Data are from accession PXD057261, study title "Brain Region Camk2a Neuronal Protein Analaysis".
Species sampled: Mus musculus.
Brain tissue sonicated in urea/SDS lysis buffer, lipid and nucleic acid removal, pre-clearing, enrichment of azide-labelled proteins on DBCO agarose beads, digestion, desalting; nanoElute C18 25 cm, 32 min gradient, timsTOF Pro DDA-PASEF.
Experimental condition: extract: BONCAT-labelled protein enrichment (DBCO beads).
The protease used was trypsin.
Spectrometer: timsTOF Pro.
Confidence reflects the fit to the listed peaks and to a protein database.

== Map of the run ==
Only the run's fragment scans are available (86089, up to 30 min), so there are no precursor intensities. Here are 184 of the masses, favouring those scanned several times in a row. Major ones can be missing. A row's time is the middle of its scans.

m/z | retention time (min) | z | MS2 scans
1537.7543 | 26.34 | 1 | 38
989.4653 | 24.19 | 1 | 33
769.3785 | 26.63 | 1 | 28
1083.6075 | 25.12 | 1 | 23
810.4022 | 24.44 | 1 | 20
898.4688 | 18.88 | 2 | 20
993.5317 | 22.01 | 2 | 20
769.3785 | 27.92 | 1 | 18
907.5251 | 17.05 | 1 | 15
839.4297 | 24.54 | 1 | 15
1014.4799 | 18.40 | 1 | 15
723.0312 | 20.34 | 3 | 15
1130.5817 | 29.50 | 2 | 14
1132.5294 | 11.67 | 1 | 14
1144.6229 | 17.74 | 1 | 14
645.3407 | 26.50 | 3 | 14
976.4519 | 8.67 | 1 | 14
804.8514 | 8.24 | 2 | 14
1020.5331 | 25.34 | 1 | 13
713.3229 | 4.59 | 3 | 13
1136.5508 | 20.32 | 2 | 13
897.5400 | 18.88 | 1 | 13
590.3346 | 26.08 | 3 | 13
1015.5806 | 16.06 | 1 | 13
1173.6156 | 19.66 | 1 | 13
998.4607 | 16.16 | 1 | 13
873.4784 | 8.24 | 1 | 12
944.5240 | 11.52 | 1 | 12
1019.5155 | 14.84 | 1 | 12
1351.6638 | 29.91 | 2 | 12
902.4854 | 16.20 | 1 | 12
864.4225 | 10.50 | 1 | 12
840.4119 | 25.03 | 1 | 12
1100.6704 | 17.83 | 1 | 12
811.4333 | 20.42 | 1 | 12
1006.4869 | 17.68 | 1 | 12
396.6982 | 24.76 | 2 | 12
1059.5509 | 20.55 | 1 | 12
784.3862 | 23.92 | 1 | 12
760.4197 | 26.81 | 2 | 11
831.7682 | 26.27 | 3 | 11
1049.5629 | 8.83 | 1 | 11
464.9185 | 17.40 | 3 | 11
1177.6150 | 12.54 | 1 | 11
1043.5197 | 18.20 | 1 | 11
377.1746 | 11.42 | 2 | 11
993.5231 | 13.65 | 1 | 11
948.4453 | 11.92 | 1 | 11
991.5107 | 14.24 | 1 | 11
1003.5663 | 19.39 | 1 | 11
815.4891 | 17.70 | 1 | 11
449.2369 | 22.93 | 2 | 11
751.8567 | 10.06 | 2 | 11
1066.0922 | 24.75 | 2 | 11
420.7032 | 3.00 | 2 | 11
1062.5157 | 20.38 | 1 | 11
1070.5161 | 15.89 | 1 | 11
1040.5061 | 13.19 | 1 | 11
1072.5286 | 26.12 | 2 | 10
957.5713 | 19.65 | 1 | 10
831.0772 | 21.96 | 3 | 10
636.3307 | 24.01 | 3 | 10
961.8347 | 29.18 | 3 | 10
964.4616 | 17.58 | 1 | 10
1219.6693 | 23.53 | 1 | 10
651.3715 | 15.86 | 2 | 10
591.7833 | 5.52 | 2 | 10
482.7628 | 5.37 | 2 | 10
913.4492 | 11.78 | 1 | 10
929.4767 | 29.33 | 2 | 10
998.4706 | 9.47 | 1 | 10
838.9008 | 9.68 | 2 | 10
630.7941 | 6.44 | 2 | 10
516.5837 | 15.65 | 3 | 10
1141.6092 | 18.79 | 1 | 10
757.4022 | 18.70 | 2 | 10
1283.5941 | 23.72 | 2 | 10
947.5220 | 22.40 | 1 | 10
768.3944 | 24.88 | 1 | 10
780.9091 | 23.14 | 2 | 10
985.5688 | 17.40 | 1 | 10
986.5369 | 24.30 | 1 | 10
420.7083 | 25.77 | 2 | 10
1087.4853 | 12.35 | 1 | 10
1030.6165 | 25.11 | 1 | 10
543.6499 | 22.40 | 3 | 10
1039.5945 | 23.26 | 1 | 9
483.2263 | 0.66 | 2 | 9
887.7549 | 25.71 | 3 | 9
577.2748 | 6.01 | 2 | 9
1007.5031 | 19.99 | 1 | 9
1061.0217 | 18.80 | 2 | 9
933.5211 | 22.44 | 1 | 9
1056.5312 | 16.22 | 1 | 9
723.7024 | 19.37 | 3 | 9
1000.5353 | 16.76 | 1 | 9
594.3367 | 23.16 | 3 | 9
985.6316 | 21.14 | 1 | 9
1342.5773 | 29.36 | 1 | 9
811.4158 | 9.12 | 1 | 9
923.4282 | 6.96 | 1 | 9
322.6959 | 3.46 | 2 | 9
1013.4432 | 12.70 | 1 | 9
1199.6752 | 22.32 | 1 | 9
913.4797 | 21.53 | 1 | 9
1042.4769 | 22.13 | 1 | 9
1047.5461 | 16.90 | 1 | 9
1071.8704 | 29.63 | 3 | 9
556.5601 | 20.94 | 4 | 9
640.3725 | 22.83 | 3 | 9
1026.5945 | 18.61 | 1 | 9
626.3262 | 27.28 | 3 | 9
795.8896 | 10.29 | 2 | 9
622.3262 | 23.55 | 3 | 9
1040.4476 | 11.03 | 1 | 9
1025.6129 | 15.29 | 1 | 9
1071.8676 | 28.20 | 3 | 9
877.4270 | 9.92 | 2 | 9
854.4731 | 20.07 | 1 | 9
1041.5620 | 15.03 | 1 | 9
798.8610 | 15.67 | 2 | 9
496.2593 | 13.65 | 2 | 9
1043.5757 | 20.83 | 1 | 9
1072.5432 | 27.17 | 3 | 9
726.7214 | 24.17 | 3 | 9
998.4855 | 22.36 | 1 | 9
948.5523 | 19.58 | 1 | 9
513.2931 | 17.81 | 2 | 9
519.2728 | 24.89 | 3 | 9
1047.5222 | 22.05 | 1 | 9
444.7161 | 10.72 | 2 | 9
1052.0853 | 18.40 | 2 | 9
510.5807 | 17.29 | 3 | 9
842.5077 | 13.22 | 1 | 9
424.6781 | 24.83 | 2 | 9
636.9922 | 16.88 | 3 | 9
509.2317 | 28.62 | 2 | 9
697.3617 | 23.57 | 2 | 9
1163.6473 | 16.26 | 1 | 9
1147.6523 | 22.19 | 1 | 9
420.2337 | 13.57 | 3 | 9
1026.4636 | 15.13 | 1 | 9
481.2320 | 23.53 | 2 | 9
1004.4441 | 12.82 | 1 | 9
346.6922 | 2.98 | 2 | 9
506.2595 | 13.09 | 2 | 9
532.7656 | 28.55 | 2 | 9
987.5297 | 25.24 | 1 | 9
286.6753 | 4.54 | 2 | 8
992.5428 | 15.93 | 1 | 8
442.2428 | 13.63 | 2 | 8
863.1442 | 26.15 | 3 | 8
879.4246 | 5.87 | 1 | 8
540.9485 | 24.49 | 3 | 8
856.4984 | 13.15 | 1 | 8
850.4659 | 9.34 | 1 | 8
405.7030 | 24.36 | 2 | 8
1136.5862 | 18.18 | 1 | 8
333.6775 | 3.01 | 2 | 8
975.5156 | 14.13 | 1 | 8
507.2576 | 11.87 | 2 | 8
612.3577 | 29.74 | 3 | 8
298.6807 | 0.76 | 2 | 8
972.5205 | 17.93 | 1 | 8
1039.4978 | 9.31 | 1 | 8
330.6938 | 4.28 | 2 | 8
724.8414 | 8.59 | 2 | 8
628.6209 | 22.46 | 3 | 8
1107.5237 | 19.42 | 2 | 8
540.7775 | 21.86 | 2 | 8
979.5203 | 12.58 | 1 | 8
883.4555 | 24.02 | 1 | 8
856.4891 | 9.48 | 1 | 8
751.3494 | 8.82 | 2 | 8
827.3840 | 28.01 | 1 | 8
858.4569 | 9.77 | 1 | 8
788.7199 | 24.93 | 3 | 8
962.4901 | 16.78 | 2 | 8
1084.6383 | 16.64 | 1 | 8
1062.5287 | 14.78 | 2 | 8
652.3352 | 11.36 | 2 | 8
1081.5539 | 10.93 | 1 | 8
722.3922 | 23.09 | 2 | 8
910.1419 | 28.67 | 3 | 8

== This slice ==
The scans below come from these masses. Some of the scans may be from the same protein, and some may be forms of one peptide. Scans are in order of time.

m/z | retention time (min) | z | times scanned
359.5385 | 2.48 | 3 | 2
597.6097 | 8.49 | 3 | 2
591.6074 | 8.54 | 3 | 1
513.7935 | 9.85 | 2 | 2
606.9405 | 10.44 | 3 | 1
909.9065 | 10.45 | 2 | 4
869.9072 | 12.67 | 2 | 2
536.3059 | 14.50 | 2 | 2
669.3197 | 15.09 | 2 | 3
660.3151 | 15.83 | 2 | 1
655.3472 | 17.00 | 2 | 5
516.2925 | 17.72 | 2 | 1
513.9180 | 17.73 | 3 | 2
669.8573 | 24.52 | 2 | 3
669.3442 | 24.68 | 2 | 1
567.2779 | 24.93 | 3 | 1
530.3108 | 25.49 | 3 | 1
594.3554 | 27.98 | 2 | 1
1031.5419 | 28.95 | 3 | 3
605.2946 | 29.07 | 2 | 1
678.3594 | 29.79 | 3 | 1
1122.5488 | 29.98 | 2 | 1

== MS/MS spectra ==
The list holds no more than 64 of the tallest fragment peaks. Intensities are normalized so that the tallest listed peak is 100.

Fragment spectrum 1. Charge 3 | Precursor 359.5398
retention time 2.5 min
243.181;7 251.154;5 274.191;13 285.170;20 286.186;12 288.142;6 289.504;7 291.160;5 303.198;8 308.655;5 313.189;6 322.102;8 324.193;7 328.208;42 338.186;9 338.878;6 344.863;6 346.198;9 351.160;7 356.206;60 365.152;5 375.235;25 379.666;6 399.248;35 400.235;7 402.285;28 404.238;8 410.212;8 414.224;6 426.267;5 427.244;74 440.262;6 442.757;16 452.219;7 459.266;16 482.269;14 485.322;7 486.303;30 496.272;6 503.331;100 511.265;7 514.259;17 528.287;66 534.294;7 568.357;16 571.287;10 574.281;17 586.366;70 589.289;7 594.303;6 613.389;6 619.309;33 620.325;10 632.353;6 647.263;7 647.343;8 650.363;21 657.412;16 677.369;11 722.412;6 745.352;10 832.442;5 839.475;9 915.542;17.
Fragment ions: 402.285: y3 | 503.331: y4 | 650.363: y5 | 285.170: b2 | 356.206: b3 | 427.244: b4 | 574.281: b5 | 286.186: y2-17 | 485.322: y4-18 | 486.303: y4-17 | 632.353: y5-18 | 657.412: y6-64 | 328.208: a3 | 399.248: a4
Match: RQAAM[+15.9949]TVRK 0.99

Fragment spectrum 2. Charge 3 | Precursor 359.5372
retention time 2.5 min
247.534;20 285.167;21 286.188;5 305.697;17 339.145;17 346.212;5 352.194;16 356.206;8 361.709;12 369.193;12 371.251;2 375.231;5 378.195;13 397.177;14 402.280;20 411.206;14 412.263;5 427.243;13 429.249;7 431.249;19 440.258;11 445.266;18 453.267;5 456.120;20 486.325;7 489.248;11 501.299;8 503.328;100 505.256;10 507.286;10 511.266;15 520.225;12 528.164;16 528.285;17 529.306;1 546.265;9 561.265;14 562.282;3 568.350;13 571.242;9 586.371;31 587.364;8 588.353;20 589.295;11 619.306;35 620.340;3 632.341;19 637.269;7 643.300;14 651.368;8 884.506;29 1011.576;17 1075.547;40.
Same precursor as scan 1 and at about the same time. The peaks in common include scan 1's b2, b3, b4, y3 and y4.
Fragment ions: 402.280: y3 | 503.328: y4 | 285.167: b2 | 356.206: b3 | 427.243: b4 | 286.188: y2-17 | 586.371: y5-64 | 352.194: y6-18^2
Match: RQAAM[+15.9949]TVRK 0.98

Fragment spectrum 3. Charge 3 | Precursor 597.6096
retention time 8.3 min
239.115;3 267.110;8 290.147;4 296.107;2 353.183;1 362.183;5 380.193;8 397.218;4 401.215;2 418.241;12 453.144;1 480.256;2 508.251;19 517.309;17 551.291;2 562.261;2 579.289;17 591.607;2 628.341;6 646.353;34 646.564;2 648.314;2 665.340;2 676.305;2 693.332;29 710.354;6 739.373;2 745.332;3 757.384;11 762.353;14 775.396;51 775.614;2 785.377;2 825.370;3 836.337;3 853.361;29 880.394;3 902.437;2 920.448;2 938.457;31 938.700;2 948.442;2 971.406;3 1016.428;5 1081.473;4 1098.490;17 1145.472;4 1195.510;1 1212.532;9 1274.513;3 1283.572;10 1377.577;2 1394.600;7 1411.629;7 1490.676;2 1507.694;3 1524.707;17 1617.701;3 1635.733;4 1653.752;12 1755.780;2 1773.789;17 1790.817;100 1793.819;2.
Fragment ions: 290.147: y2 | 418.241: y3 | 517.309: y4 | 646.353: y5 | 775.396: y6 | 938.457: y7 | 1098.490: y8 | 1212.532: y9 | 1283.572: y10 | 1411.629: y11 | 1524.707: y12 | 1653.752: y13 | 267.110: b2 | 380.193: b3 | 508.251: b4 | 579.289: b5 | 693.332: b6 | 853.361: b7 | 1016.428: b8 | 1145.472: b9 | 1274.513: b10 | 401.215: y3-17 | 628.341: y5-18 | 757.384: y6-18 | 920.448: y7-18 | 1195.510: y9-17 | 1394.600: y11-17 | 1507.694: y12-17 | 1635.733: y13-18 | 362.183: b3-18 | 562.261: b5-17 | 676.305: b6-17 | 836.337: b7-17 | 239.115: a2 | 480.256: a4 | 551.291: a5 | 665.340: a6 | 825.370: a7 | 591.607: precursor-18^3 | 1790.817: precursor | 453.144: int. C[+57.0215]YE
Match: HELQANC[+57.0215]YEEVKDR 0.99

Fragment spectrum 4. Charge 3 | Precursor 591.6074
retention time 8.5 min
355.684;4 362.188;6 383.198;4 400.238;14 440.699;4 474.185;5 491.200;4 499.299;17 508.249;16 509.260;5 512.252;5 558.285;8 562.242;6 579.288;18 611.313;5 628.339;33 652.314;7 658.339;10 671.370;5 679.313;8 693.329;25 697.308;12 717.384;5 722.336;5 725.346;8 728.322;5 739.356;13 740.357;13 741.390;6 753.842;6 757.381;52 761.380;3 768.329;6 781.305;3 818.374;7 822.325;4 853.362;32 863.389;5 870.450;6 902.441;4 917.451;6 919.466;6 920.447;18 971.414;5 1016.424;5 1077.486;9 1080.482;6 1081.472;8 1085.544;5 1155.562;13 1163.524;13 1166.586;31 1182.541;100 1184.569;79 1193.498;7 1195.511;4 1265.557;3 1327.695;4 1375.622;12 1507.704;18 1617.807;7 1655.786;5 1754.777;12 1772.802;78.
Compared with scan 3, this peptide measures about 18.01 Da lighter. The peaks in common include that scan's b4, b5, b6, b7 and b8. Shifted by that mass: that scan's y4 to 499.299, y5 to 628.339, y6 to 757.381, y7 to 920.447, y8 to 1080.482.
Fragment ions: 499.299: y4 | 628.339: y5 | 757.381: y6 | 920.447: y7 | 1080.482: y8 | 1265.557: y10 | 697.308: y11^2 | 753.842: y12^2 | 818.374: y13^2 | 508.249: b4 | 579.288: b5 | 693.329: b6 | 853.362: b7 | 1016.424: b8 | 383.198: y3-17 | 611.313: y5-17 | 740.357: y6-17 | 902.441: y7-18 | 1375.622: y11-18 | 362.188: b3-18 | 1772.802: precursor
Match: HELQANC[+57.0215]YEEVKD[-18.0106]R 0.85

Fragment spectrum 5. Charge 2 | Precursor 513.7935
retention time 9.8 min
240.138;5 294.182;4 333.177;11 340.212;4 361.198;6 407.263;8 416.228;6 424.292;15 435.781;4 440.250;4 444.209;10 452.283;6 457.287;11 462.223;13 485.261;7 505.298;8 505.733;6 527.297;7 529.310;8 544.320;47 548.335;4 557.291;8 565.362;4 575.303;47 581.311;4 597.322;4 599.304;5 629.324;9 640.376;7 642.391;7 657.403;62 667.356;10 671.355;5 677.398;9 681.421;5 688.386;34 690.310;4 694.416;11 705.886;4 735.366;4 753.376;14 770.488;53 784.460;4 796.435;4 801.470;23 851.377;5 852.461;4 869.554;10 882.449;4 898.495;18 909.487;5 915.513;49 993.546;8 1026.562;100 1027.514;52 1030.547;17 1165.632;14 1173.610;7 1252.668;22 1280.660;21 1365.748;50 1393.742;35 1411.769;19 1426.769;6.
Fragment ions: none made
Match: unassigned

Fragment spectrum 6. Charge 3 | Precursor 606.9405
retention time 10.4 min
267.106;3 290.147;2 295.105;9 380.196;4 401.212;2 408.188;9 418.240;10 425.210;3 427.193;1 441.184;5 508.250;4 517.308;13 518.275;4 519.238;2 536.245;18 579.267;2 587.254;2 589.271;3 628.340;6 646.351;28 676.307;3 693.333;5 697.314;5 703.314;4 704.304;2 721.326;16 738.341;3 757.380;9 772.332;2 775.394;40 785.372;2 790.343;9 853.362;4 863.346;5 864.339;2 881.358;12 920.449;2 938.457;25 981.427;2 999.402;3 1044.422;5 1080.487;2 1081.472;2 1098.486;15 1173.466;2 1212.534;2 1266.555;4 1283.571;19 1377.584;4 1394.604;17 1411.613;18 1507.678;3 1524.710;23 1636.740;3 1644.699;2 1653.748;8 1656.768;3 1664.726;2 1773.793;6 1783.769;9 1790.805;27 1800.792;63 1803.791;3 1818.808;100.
Against scan 3, the neutral mass is about 27.99 Da heavier. Recurring here: that scan's y6, y7, y8, y9, y10, y11, y12 and y13. Shifted by that mass: that scan's b2 to 295.105, b3 to 408.188, b4 to 536.245, b6 to 721.326, b7 to 881.358.
Fragment ions: 290.147: y2 | 418.240: y3 | 517.308: y4 | 646.351: y5 | 775.394: y6 | 938.457: y7 | 1098.486: y8 | 1212.534: y9 | 1283.571: y10 | 1411.613: y11 | 1524.710: y12 | 1653.748: y13 | 295.105: b2 | 408.188: b3 | 536.245: b4 | 721.326: b6 | 881.358: b7 | 441.184: b7^2 | 1044.422: b8 | 1173.466: b9 | 1644.699: b13 | 401.212: y3-17 | 628.340: y5-18 | 757.380: y6-18 | 920.449: y7-18 | 1080.487: y8-18 | 1081.472: y8-17 | 1266.555: y10-17 | 1394.604: y11-17 | 697.314: y11-18^2 | 1507.678: y12-17 | 1636.740: y13-17 | 589.271: b5-18 | 703.314: b6-18 | 704.304: b6-17 | 863.346: b7-18 | 864.339: b7-17 | 267.106: a2 | 380.196: a3 | 508.250: a4 | 693.333: a6 | 853.362: a7 | 1818.808: precursor
Match: [+27.9949]-HELQANC[+57.0215]YEEVKDR 0.85

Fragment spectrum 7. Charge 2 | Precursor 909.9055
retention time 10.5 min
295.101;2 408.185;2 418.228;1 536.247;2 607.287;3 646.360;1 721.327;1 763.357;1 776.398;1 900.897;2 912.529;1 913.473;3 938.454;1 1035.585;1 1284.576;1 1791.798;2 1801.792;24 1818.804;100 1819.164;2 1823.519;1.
Fragment ions: 646.360: y5 | 938.454: y7 | 295.101: b2 | 408.185: b3 | 536.247: b4 | 607.287: b5 | 721.327: b6 | 900.897: precursor-18^2 | 1818.804: precursor
Match: [+27.9949]-HELQANC[+57.0215]YEEVKDR 0.35

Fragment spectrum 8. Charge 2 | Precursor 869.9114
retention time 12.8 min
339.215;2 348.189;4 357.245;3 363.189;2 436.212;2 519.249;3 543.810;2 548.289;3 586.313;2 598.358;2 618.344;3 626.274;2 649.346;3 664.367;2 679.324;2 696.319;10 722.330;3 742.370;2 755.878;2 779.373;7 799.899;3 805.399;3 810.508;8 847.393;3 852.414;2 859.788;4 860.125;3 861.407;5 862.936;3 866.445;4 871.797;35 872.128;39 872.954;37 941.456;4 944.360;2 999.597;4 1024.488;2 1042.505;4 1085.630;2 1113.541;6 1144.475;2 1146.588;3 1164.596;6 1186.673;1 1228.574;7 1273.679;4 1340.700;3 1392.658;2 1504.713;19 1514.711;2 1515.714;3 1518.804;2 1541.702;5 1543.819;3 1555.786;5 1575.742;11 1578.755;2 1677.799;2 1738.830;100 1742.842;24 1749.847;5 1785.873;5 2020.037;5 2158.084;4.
Fragment ions: 363.189: y3 | 649.346: y5 | 941.456: y7 | 1042.505: y8 | 1113.541: y9 | 1228.574: y10 | 696.319: y11^2 | 1504.713: y12 | 1575.742: y13 | 348.189: b3 | 626.274: b5 | 1024.488: y8-18 | 779.373: y13-18^2 | 861.407: precursor-17^2
Match: YALYDATYETK[+57.0215]ESK 0.65

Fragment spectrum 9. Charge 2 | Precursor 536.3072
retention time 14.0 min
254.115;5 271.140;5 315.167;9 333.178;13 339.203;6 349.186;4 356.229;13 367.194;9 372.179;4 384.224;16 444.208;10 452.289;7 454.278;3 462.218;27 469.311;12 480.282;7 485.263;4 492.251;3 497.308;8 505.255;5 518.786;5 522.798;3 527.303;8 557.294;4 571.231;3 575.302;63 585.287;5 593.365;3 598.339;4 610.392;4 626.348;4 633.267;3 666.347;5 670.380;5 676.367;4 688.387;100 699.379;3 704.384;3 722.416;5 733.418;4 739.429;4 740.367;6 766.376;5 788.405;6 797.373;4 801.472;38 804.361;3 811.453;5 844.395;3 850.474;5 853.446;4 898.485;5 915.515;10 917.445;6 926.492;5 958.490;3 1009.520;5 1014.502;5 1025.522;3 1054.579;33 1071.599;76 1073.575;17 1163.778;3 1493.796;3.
Fragment ions: 333.178: y3 | 462.218: y4 | 575.302: y5 | 688.387: y6 | 801.472: y7 | 915.515: y8 | 271.140: b2 | 384.224: b3 | 497.308: b4 | 610.392: b5 | 739.429: b6 | 315.167: y3-18 | 444.208: y4-18 | 557.294: y5-18 | 670.380: y6-18 | 898.485: y8-17 | 254.115: b2-17 | 367.194: b3-17 | 480.282: b4-17 | 593.365: b5-17 | 850.474: b7-18 | 356.229: a3 | 469.311: a4 | 527.303: precursor-18^2 | 1071.599: precursor | 372.179: int. LEE | 485.263: int. ILEE
Match: [+27.9949]-KNIILEEGK 0.65; K[+27.9949]NIILEEGK 0.25
Localization is not certain.

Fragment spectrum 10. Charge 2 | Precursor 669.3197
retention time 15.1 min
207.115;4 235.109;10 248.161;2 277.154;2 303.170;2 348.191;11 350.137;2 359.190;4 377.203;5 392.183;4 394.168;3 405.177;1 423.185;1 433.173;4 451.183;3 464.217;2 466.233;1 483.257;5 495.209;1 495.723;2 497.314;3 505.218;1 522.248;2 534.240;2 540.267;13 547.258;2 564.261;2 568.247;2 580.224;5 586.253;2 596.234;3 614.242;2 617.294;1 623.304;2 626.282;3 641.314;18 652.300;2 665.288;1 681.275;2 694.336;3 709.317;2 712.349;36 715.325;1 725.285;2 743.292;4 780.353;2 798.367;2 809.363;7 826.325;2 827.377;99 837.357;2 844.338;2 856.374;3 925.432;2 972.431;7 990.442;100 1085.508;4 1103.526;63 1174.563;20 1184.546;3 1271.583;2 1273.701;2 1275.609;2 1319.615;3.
Fragment ions: 248.161: y2 | 377.203: y3 | 540.267: y4 | 641.314: y5 | 712.349: y6 | 827.377: y7 | 990.442: y8 | 495.723: y8^2 | 1103.526: y9 | 1174.563: y10 | 235.109: b2 | 348.191: b3 | 626.282: b5 | 798.367: b7 | 359.190: y3-18 | 623.304: y5-18 | 694.336: y6-18 | 809.363: y7-18 | 972.431: y8-18 | 1085.508: y9-18 | 780.353: b7-18 | 207.115: a2 | 277.154: int. LY | 350.137: int. YDA | 392.183: int. LYD | 451.183: int. YDAT | 495.209: int. TYET
Match: YALYDATYETK 0.99

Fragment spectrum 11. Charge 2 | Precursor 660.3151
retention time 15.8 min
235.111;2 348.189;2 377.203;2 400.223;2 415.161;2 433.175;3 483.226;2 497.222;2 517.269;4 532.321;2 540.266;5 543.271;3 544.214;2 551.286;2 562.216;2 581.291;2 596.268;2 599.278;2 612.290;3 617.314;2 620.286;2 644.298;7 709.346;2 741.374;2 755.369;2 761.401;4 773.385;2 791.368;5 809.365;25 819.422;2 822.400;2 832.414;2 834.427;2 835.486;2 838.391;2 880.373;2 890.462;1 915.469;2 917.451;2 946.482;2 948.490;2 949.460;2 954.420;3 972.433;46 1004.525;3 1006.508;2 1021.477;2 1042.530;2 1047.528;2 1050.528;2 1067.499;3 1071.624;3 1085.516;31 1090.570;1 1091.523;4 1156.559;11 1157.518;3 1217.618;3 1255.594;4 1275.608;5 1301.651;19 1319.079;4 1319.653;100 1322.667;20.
Fragment ions: 377.203: y3 | 540.266: y4 | 809.365: y7 | 972.433: y8 | 1085.516: y9 | 543.271: y9^2 | 1156.559: y10 | 235.111: b2 | 348.189: b3 | 791.368: y7-18 | 954.420: y8-18 | 1067.499: y9-18 | 433.175: int. YD[-18.0106]AT
Match: YALYD[-18.0106]ATYETK 0.45; YALYDAT[-18.0106]YETK 0.40
Localization is not certain.

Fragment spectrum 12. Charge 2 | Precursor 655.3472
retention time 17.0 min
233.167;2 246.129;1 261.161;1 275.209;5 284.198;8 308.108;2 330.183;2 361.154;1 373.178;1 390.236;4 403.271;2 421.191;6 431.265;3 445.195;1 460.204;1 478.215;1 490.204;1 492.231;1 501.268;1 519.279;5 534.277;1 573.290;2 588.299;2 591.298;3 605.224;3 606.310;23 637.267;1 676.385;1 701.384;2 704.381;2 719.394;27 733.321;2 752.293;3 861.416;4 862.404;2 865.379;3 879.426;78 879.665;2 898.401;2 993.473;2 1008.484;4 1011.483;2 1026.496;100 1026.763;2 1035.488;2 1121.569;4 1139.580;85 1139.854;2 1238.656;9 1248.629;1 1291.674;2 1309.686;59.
Fragment ions: 275.209: y2 | 390.236: y3 | 519.279: y4 | 606.310: y5 | 719.394: y6 | 879.426: y7 | 1026.496: y8 | 1139.580: y9 | 1238.656: y10 | 284.198: b3 | 431.265: b4 | 591.298: b5 | 704.381: b6 | 1035.488: b9 | 501.268: y4-18 | 588.299: y5-18 | 701.384: y6-18 | 861.416: y7-18 | 862.404: y7-17 | 1008.484: y8-18 | 1121.569: y9-18 | 573.290: b5-18 | 403.271: a4 | 676.385: a6 | 1309.686: precursor | 233.167: int. LF-28 | 261.161: int. LF | 308.108: int. FC[+57.0215] | 361.154: int. C[+57.0215]LS | 421.191: int. LFC[+57.0215] | 445.195: int. LSED | 460.204: int. SEDK | 534.277: int. LFC[+57.0215]L
Match: AVLFC[+57.0215]LSEDKK 0.99

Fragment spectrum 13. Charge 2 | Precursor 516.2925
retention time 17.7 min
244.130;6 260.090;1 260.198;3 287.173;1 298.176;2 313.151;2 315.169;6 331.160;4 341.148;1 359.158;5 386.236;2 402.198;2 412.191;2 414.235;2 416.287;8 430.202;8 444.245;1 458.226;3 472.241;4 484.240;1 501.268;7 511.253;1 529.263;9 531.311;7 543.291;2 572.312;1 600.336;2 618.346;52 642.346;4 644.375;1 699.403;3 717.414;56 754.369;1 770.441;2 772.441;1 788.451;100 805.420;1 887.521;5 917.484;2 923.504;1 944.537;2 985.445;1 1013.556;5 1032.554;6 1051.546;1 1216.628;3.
Fragment ions: 260.198: y2 | 416.287: y4 | 531.311: y5 | 618.346: y6 | 717.414: y7 | 788.451: y8 | 887.521: y9 | 944.537: y10 | 244.130: b3 | 315.169: b4 | 414.235: b5 | 501.268: b6 | 600.336: y6-18 | 699.403: y7-18 | 770.441: y8-18 | 754.369: b9-18 | 287.173: a4 | 260.090: int. SDG | 359.158: int. VSDG
Match: SGVAVSDGVIK 0.99

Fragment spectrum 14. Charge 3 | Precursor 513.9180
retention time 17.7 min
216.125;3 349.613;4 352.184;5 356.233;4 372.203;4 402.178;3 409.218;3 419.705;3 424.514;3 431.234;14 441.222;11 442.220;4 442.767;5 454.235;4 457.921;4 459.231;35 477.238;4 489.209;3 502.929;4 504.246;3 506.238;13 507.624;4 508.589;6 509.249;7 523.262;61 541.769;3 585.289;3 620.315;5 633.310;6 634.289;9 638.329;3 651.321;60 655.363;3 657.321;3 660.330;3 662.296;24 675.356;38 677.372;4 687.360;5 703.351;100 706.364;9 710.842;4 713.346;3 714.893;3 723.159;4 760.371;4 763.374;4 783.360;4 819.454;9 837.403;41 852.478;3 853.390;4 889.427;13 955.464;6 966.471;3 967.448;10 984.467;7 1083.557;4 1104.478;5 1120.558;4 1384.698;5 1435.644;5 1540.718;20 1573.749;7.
Fragment ions: 409.218: y3 | 523.262: y4 | 651.321: y5 | 837.403: y6 | 984.467: y7 | 372.203: b3 | 459.231: b4 | 703.351: b6 | 352.184: b6^2 | 889.427: b7 | 509.249: b8^2 | 506.238: y4-17 | 633.310: y5-18 | 634.289: y5-17 | 967.448: y7-17 | 441.222: b4-18 | 431.234: a4 | 675.356: a6
Match: RSQSPFWQNFSR 0.99

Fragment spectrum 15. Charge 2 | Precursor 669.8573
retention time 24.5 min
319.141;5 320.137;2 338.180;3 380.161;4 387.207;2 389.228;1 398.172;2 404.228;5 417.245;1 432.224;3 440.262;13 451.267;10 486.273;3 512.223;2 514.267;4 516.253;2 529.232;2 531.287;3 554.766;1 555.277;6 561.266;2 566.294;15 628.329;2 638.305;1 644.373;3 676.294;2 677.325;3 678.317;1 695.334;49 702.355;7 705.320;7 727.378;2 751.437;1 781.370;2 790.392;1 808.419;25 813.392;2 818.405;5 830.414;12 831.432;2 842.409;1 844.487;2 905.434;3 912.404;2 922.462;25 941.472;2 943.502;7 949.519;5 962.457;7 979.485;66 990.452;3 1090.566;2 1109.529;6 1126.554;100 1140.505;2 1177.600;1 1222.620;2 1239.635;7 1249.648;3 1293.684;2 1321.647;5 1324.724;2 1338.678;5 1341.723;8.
Fragment ions: 338.180: y2 | 451.267: y3 | 566.294: y4 | 695.334: y5 | 808.419: y6 | 922.462: y7 | 979.485: y8 | 1126.554: y9 | 1239.635: y10 | 417.245: b4 | 531.287: b5 | 644.373: b6 | 677.325: y5-18 | 678.317: y5-17 | 905.434: y7-17 | 962.457: y8-17 | 1109.529: y9-17 | 554.766: y9-18^2 | 1222.620: y10-17 | 514.267: b5-17 | 319.141: int. FGN | 432.224: int. IFGN
Match: VIFGNIEDIYR 0.99

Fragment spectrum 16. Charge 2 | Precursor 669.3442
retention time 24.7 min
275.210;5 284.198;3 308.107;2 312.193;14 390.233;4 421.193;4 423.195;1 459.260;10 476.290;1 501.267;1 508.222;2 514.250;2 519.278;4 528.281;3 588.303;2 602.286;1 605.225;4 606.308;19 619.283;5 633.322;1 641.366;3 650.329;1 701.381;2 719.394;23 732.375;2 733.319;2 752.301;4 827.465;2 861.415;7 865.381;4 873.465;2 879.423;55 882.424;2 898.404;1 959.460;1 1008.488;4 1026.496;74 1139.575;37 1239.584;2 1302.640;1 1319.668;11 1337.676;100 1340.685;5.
Against scan 12, the neutral mass is about 27.99 Da heavier. Shared peaks include that scan's y2, y3, y4, y5, y6, y7, y8 and y9. Shifted by that mass: scan 12's b3 to 312.193, b4 to 459.260, b5 to 619.283, b6 to 732.375.
Fragment ions: 275.210: y2 | 390.233: y3 | 519.278: y4 | 606.308: y5 | 719.394: y6 | 879.423: y7 | 1026.496: y8 | 1139.575: y9 | 312.193: b3 | 459.260: b4 | 619.283: b5 | 732.375: b6 | 501.267: y4-18 | 588.303: y5-18 | 701.381: y6-18 | 861.415: y7-18 | 1008.488: y8-18 | 284.198: a3 | 1337.676: precursor | 308.107: int. FC[+57.0215] | 421.193: int. LFC[+57.0215] | 508.222: int. FC[+57.0215]LS
Match: [+27.9949]-AVLFC[+57.0215]LSEDKK 0.90

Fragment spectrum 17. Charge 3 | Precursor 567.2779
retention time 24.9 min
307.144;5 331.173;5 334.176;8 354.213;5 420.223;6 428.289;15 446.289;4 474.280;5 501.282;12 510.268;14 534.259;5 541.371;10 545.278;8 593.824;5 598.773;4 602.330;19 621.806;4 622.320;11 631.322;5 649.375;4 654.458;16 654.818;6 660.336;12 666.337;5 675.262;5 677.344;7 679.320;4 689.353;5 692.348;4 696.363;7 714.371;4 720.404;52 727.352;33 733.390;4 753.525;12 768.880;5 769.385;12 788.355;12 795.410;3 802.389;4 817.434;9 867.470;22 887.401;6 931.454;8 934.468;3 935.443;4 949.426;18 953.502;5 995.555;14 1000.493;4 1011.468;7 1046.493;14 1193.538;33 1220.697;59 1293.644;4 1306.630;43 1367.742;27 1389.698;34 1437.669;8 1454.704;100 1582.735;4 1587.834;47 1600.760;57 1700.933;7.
Fragment ions: 307.144: y2 | 420.223: y3 | 666.337: y5 | 931.454: y7 | 1046.493: y8 | 1193.538: y9 | 1306.630: y10 | 727.352: y11^2 | 1600.760: y12 | 534.259: y12^3 | 769.385: b6 | 501.282: y4-18 | 602.330: y5-64 | 1389.698: y11-64 | 1582.735: y12-18
Match: VFFLFDHQM[+15.9949]VLC[+57.0215]K 0.90
Further peaks fit a co-eluting peptide: RFGLEGC[+57.0215]EVLIPALK (3+, m/z 567.98): 428.289: y4 | 474.280: b4 | 541.371: y5 | 654.458: y6 | 753.525: y7 | 949.426: b8

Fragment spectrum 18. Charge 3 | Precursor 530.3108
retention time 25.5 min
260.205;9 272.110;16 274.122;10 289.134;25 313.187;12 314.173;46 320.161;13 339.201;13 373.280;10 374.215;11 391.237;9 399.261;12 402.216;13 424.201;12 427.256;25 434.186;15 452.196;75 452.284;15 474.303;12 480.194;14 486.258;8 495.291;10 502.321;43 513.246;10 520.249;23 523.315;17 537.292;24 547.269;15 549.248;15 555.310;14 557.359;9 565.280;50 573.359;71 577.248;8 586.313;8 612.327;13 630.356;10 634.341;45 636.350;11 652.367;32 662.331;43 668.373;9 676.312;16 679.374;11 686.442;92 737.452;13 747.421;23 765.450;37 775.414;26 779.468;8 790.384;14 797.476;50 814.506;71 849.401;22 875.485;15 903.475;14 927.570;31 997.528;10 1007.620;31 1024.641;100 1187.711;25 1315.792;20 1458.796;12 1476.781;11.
Fragment ions: 373.280: y3 | 502.321: y4 | 573.359: y5 | 686.442: y6 | 814.506: y7 | 1024.641: y9 | 1187.711: y10 | 1315.792: y11 | 274.122: b2 | 402.216: b3 | 565.280: b4 | 662.331: b5 | 775.414: b6 | 903.475: b7 | 797.476: y7-17 | 1007.620: y9-17 | 1458.796: y12-17 | 547.269: b4-18 | 374.215: a3 | 634.341: a5 | 747.421: a6 | 289.134: int. C[+57.0215]K | 313.187: int. QLA | 314.173: int. LAE | 339.201: int. PLQ | 427.256: int. LAEL | 452.196: int. C[+57.0215]KY | 452.284: int. PLQL | 549.248: int. C[+57.0215]KYP | 652.367: int. PLQLAE
Match: IC[+57.0215]KYPLQLAELLK 0.99

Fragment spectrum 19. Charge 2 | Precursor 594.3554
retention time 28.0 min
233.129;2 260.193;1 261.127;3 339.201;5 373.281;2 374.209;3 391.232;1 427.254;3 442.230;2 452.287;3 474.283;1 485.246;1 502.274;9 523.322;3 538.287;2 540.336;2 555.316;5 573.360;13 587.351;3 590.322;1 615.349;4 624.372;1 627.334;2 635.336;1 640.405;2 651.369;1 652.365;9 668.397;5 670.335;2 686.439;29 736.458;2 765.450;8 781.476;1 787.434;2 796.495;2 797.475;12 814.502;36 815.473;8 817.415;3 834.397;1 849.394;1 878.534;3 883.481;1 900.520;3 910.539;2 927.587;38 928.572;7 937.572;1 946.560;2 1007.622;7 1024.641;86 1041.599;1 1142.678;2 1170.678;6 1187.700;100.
Against scan 18, this peptide measures about 401.21 Da lighter. Recurring here: that scan's y3, y5, y6, y7 and y9. Shifted by that mass: that scan's b6 to 374.209 (b3 here).
Fragment ions: 260.193: y2 | 373.281: y3 | 573.360: y5 | 686.439: y6 | 814.502: y7 | 927.587: y8 | 1024.641: y9 | 261.127: b2 | 374.209: b3 | 615.349: b5 | 1041.599: b9 | 796.495: y7-18 | 797.475: y7-17 | 1007.622: y9-17 | 233.129: a2 | 587.351: a5 | 1187.700: precursor | 339.201: int. PLQ | 427.254: int. LAEL | 442.230: int. QLAE | 452.287: int. PLQL | 523.322: int. PLQLA | 652.365: int. PLQLAE
Match: YPLQLAELLK 0.99

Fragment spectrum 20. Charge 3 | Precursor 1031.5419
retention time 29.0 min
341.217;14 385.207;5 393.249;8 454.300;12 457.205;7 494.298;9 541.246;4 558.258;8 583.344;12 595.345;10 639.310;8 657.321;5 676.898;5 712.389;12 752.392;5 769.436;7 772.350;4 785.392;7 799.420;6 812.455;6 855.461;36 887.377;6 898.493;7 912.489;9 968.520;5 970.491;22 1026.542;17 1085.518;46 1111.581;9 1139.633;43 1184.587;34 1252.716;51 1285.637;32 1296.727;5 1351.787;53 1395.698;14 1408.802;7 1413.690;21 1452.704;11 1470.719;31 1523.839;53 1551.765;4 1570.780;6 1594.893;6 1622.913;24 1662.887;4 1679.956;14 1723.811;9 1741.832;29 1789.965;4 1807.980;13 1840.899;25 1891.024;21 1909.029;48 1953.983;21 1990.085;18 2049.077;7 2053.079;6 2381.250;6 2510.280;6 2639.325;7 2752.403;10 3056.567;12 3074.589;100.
Fragment ions: 393.249: y3 | 494.298: y4 | 595.345: y5 | 855.461: y7 | 970.491: y8 | 1085.518: y9 | 1184.587: y10 | 1285.637: y11 | 1413.690: y12 | 1470.719: y13 | 785.392: y14^2 | 1741.832: y16 | 1840.899: y17 | 1953.983: y18 | 2381.250: y22 | 2510.280: y23 | 2639.325: y24 | 2752.403: y25 | 341.217: b3 | 454.300: b4 | 583.344: b5 | 712.389: b6 | 1026.542: b9 | 1139.633: b10 | 1252.716: b11 | 1351.787: b12 | 1408.802: b13 | 1523.839: b14 | 1622.913: b15 | 1807.980: b17 | 1909.029: b18 | 1452.704: y13-18 | 1551.765: y14-18 | 1723.811: y16-18 | 2049.077: y19-18 | 752.392: b7-17 | 1662.887: b16-17 | 1789.965: b17-18 | 1891.024: b18-18 | 1990.085: b19-18 | 385.207: int. LVGD
Match: NIILEEGKEILVGDVGQTVDDPYTTFVK 0.99

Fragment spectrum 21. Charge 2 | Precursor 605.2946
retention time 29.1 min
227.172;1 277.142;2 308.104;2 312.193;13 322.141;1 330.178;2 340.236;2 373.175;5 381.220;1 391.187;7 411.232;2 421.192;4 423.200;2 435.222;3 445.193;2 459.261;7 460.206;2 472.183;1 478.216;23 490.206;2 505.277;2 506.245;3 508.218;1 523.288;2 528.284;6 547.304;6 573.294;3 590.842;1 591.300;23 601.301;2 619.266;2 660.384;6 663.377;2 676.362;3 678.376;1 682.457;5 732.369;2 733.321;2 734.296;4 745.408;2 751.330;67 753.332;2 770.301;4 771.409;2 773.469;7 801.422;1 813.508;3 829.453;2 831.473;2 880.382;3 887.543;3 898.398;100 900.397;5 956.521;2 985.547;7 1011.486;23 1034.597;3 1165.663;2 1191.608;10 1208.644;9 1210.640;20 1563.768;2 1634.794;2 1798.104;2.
Against scan 16, this peptide measures about 128.10 Da lighter. Recurring here: scan 16's b3, b4 and b6. Shifted by that mass: scan 16's y4 to 391.187 (y3 here), y5 to 478.216 (y4 here), y6 to 591.300 (y5 here), y7 to 751.330 (y6 here), y8 to 898.398 (y7 here).
Fragment ions: 391.187: y3 | 478.216: y4 | 591.300: y5 | 751.330: y6 | 898.398: y7 | 1011.486: y8 | 506.245: y8^2 | 312.193: b3 | 459.261: b4 | 732.369: b6 | 373.175: y3-18 | 460.206: y4-18 | 573.294: y5-18 | 733.321: y6-18 | 880.382: y7-18 | 421.192: int. LFC[+57.0215] | 445.193: int. LSED
Match: [+27.9949]-AVLFC[+57.0215]LSEDK 0.90

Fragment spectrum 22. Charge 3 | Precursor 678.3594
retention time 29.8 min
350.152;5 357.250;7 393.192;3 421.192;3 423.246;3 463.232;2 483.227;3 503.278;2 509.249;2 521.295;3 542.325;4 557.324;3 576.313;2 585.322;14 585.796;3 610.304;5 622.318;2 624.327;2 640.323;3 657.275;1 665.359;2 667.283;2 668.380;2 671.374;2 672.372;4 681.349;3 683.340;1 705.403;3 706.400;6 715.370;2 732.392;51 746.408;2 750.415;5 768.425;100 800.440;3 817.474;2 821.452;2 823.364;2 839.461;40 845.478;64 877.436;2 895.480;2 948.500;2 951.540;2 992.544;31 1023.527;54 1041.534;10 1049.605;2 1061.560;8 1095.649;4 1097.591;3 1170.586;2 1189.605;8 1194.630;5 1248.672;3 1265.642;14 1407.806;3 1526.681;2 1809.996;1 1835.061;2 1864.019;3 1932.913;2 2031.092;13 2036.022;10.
Fragment ions: 357.250: y3 | 542.325: y5 | 671.374: y6 | 768.425: y7 | 839.461: y8 | 1041.534: y9 | 585.322: b5 | 732.392: b6 | 845.478: b7 | 423.246: b7^2 | 992.544: b8 | 1194.630: b9 | 1265.642: b10 | 750.415: y7-18 | 821.452: y8-18 | 1023.527: y9-18 | 1170.586: y10-18 | 585.796: y10-18^2 | 715.370: b6-17 | 624.327: b10-18^2 | 350.152: int. FW[+15.9949] | 463.232: int. IFW[+15.9949] | 610.304: int. FIFW[+15.9949] | 622.318: int. PENAPL
Match: KEDLVFIFW[+15.9949]APENAPLK 0.90

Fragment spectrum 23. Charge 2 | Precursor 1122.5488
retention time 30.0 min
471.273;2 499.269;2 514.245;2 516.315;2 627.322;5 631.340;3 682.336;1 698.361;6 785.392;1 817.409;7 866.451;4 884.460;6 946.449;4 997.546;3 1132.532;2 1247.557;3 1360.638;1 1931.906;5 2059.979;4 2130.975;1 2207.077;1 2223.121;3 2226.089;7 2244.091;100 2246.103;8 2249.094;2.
Fragment ions: 516.315: y4 | 631.340: y5 | 817.409: y7 | 946.449: y8 | 1132.532: y9 | 1247.557: y10 | 1360.638: y11 | 1931.906: y16 | 2059.979: y17 | 2130.975: y18 | 499.269: b4 | 627.322: b5 | 698.361: b6 | 785.392: b7 | 884.460: b8 | 997.546: b9 | 866.451: b8-18 | 471.273: a4 | 2244.091: precursor
Match: IAQWQASVLDWEGEDILDR 0.99

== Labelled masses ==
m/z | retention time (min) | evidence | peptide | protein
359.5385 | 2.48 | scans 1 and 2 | RQAAM[+15.9949]TVRK | Arhgef9
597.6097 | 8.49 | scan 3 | HELQANC[+57.0215]YEEVKDR | Cfl1
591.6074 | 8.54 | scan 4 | HELQANC[+57.0215]YEEVKD[-18.0106]R | Cfl1
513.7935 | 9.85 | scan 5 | unlabelled | -
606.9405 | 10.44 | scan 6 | [+27.9949]-HELQANC[+57.0215]YEEVKDR | Cfl1
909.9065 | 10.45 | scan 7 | [+27.9949]-HELQANC[+57.0215]YEEVKDR (only a guess) | Cfl1, if the peptide is right
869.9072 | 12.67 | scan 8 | YALYDATYETK[+57.0215]ESK (uncertain) | Cfl1 (or a close relative), if the peptide is right
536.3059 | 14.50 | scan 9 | [+27.9949]-KNIILEEGK (site uncertain) | Cfl1
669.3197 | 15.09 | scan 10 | YALYDATYETK | Cfl1 (or a close relative)
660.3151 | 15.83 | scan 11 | YALYD[-18.0106]ATYETK (site uncertain) | Cfl1 (or a close relative)
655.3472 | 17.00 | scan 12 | AVLFC[+57.0215]LSEDKK | Cfl1
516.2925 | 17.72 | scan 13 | SGVAVSDGVIK | Cfl1
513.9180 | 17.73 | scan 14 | RSQSPFWQNFSR | Arhgef9
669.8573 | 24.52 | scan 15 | VIFGNIEDIYR | Arhgef9
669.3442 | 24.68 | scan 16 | [+27.9949]-AVLFC[+57.0215]LSEDKK | Cfl1
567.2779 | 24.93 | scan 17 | VFFLFDHQM[+15.9949]VLC[+57.0215]K | Arhgef9
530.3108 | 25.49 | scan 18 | IC[+57.0215]KYPLQLAELLK | Arhgef9 (or a close relative)
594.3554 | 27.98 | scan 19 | YPLQLAELLK | Arhgef9 (or a close relative)
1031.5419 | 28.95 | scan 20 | NIILEEGKEILVGDVGQTVDDPYTTFVK | Cfl1
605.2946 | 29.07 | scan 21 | [+27.9949]-AVLFC[+57.0215]LSEDK | Cfl1
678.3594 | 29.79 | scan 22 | KEDLVFIFW[+15.9949]APENAPLK | Cfl1
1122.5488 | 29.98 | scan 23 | IAQWQASVLDWEGEDILDR | Arhgef9

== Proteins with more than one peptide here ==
- Scans 1, 2, 14, 15, 17, 18, 19 and 23: 7 peptides of Rho guanine nucleotide exchange factor 9 (Arhgef9, Q3UTH8). These scans cover residues 147-157, 246-258, 297-315, 339-351, 443-451 and 499-510 of its 516 residues. 2 of the peptides could also come from a close relative.
- Scans 3, 4, 6, 9, 10, 11, 12, 13, 16, 20, 21 and 22: 8 peptides of Cofilin-1 (Cfl1, P18760). These scans cover residues 3-13, 35-73, 82-92, 96-112 and 133-146 of its 166 residues. 1 of the peptides could also come from a close relative. Scans 7 and 8 may belong here too.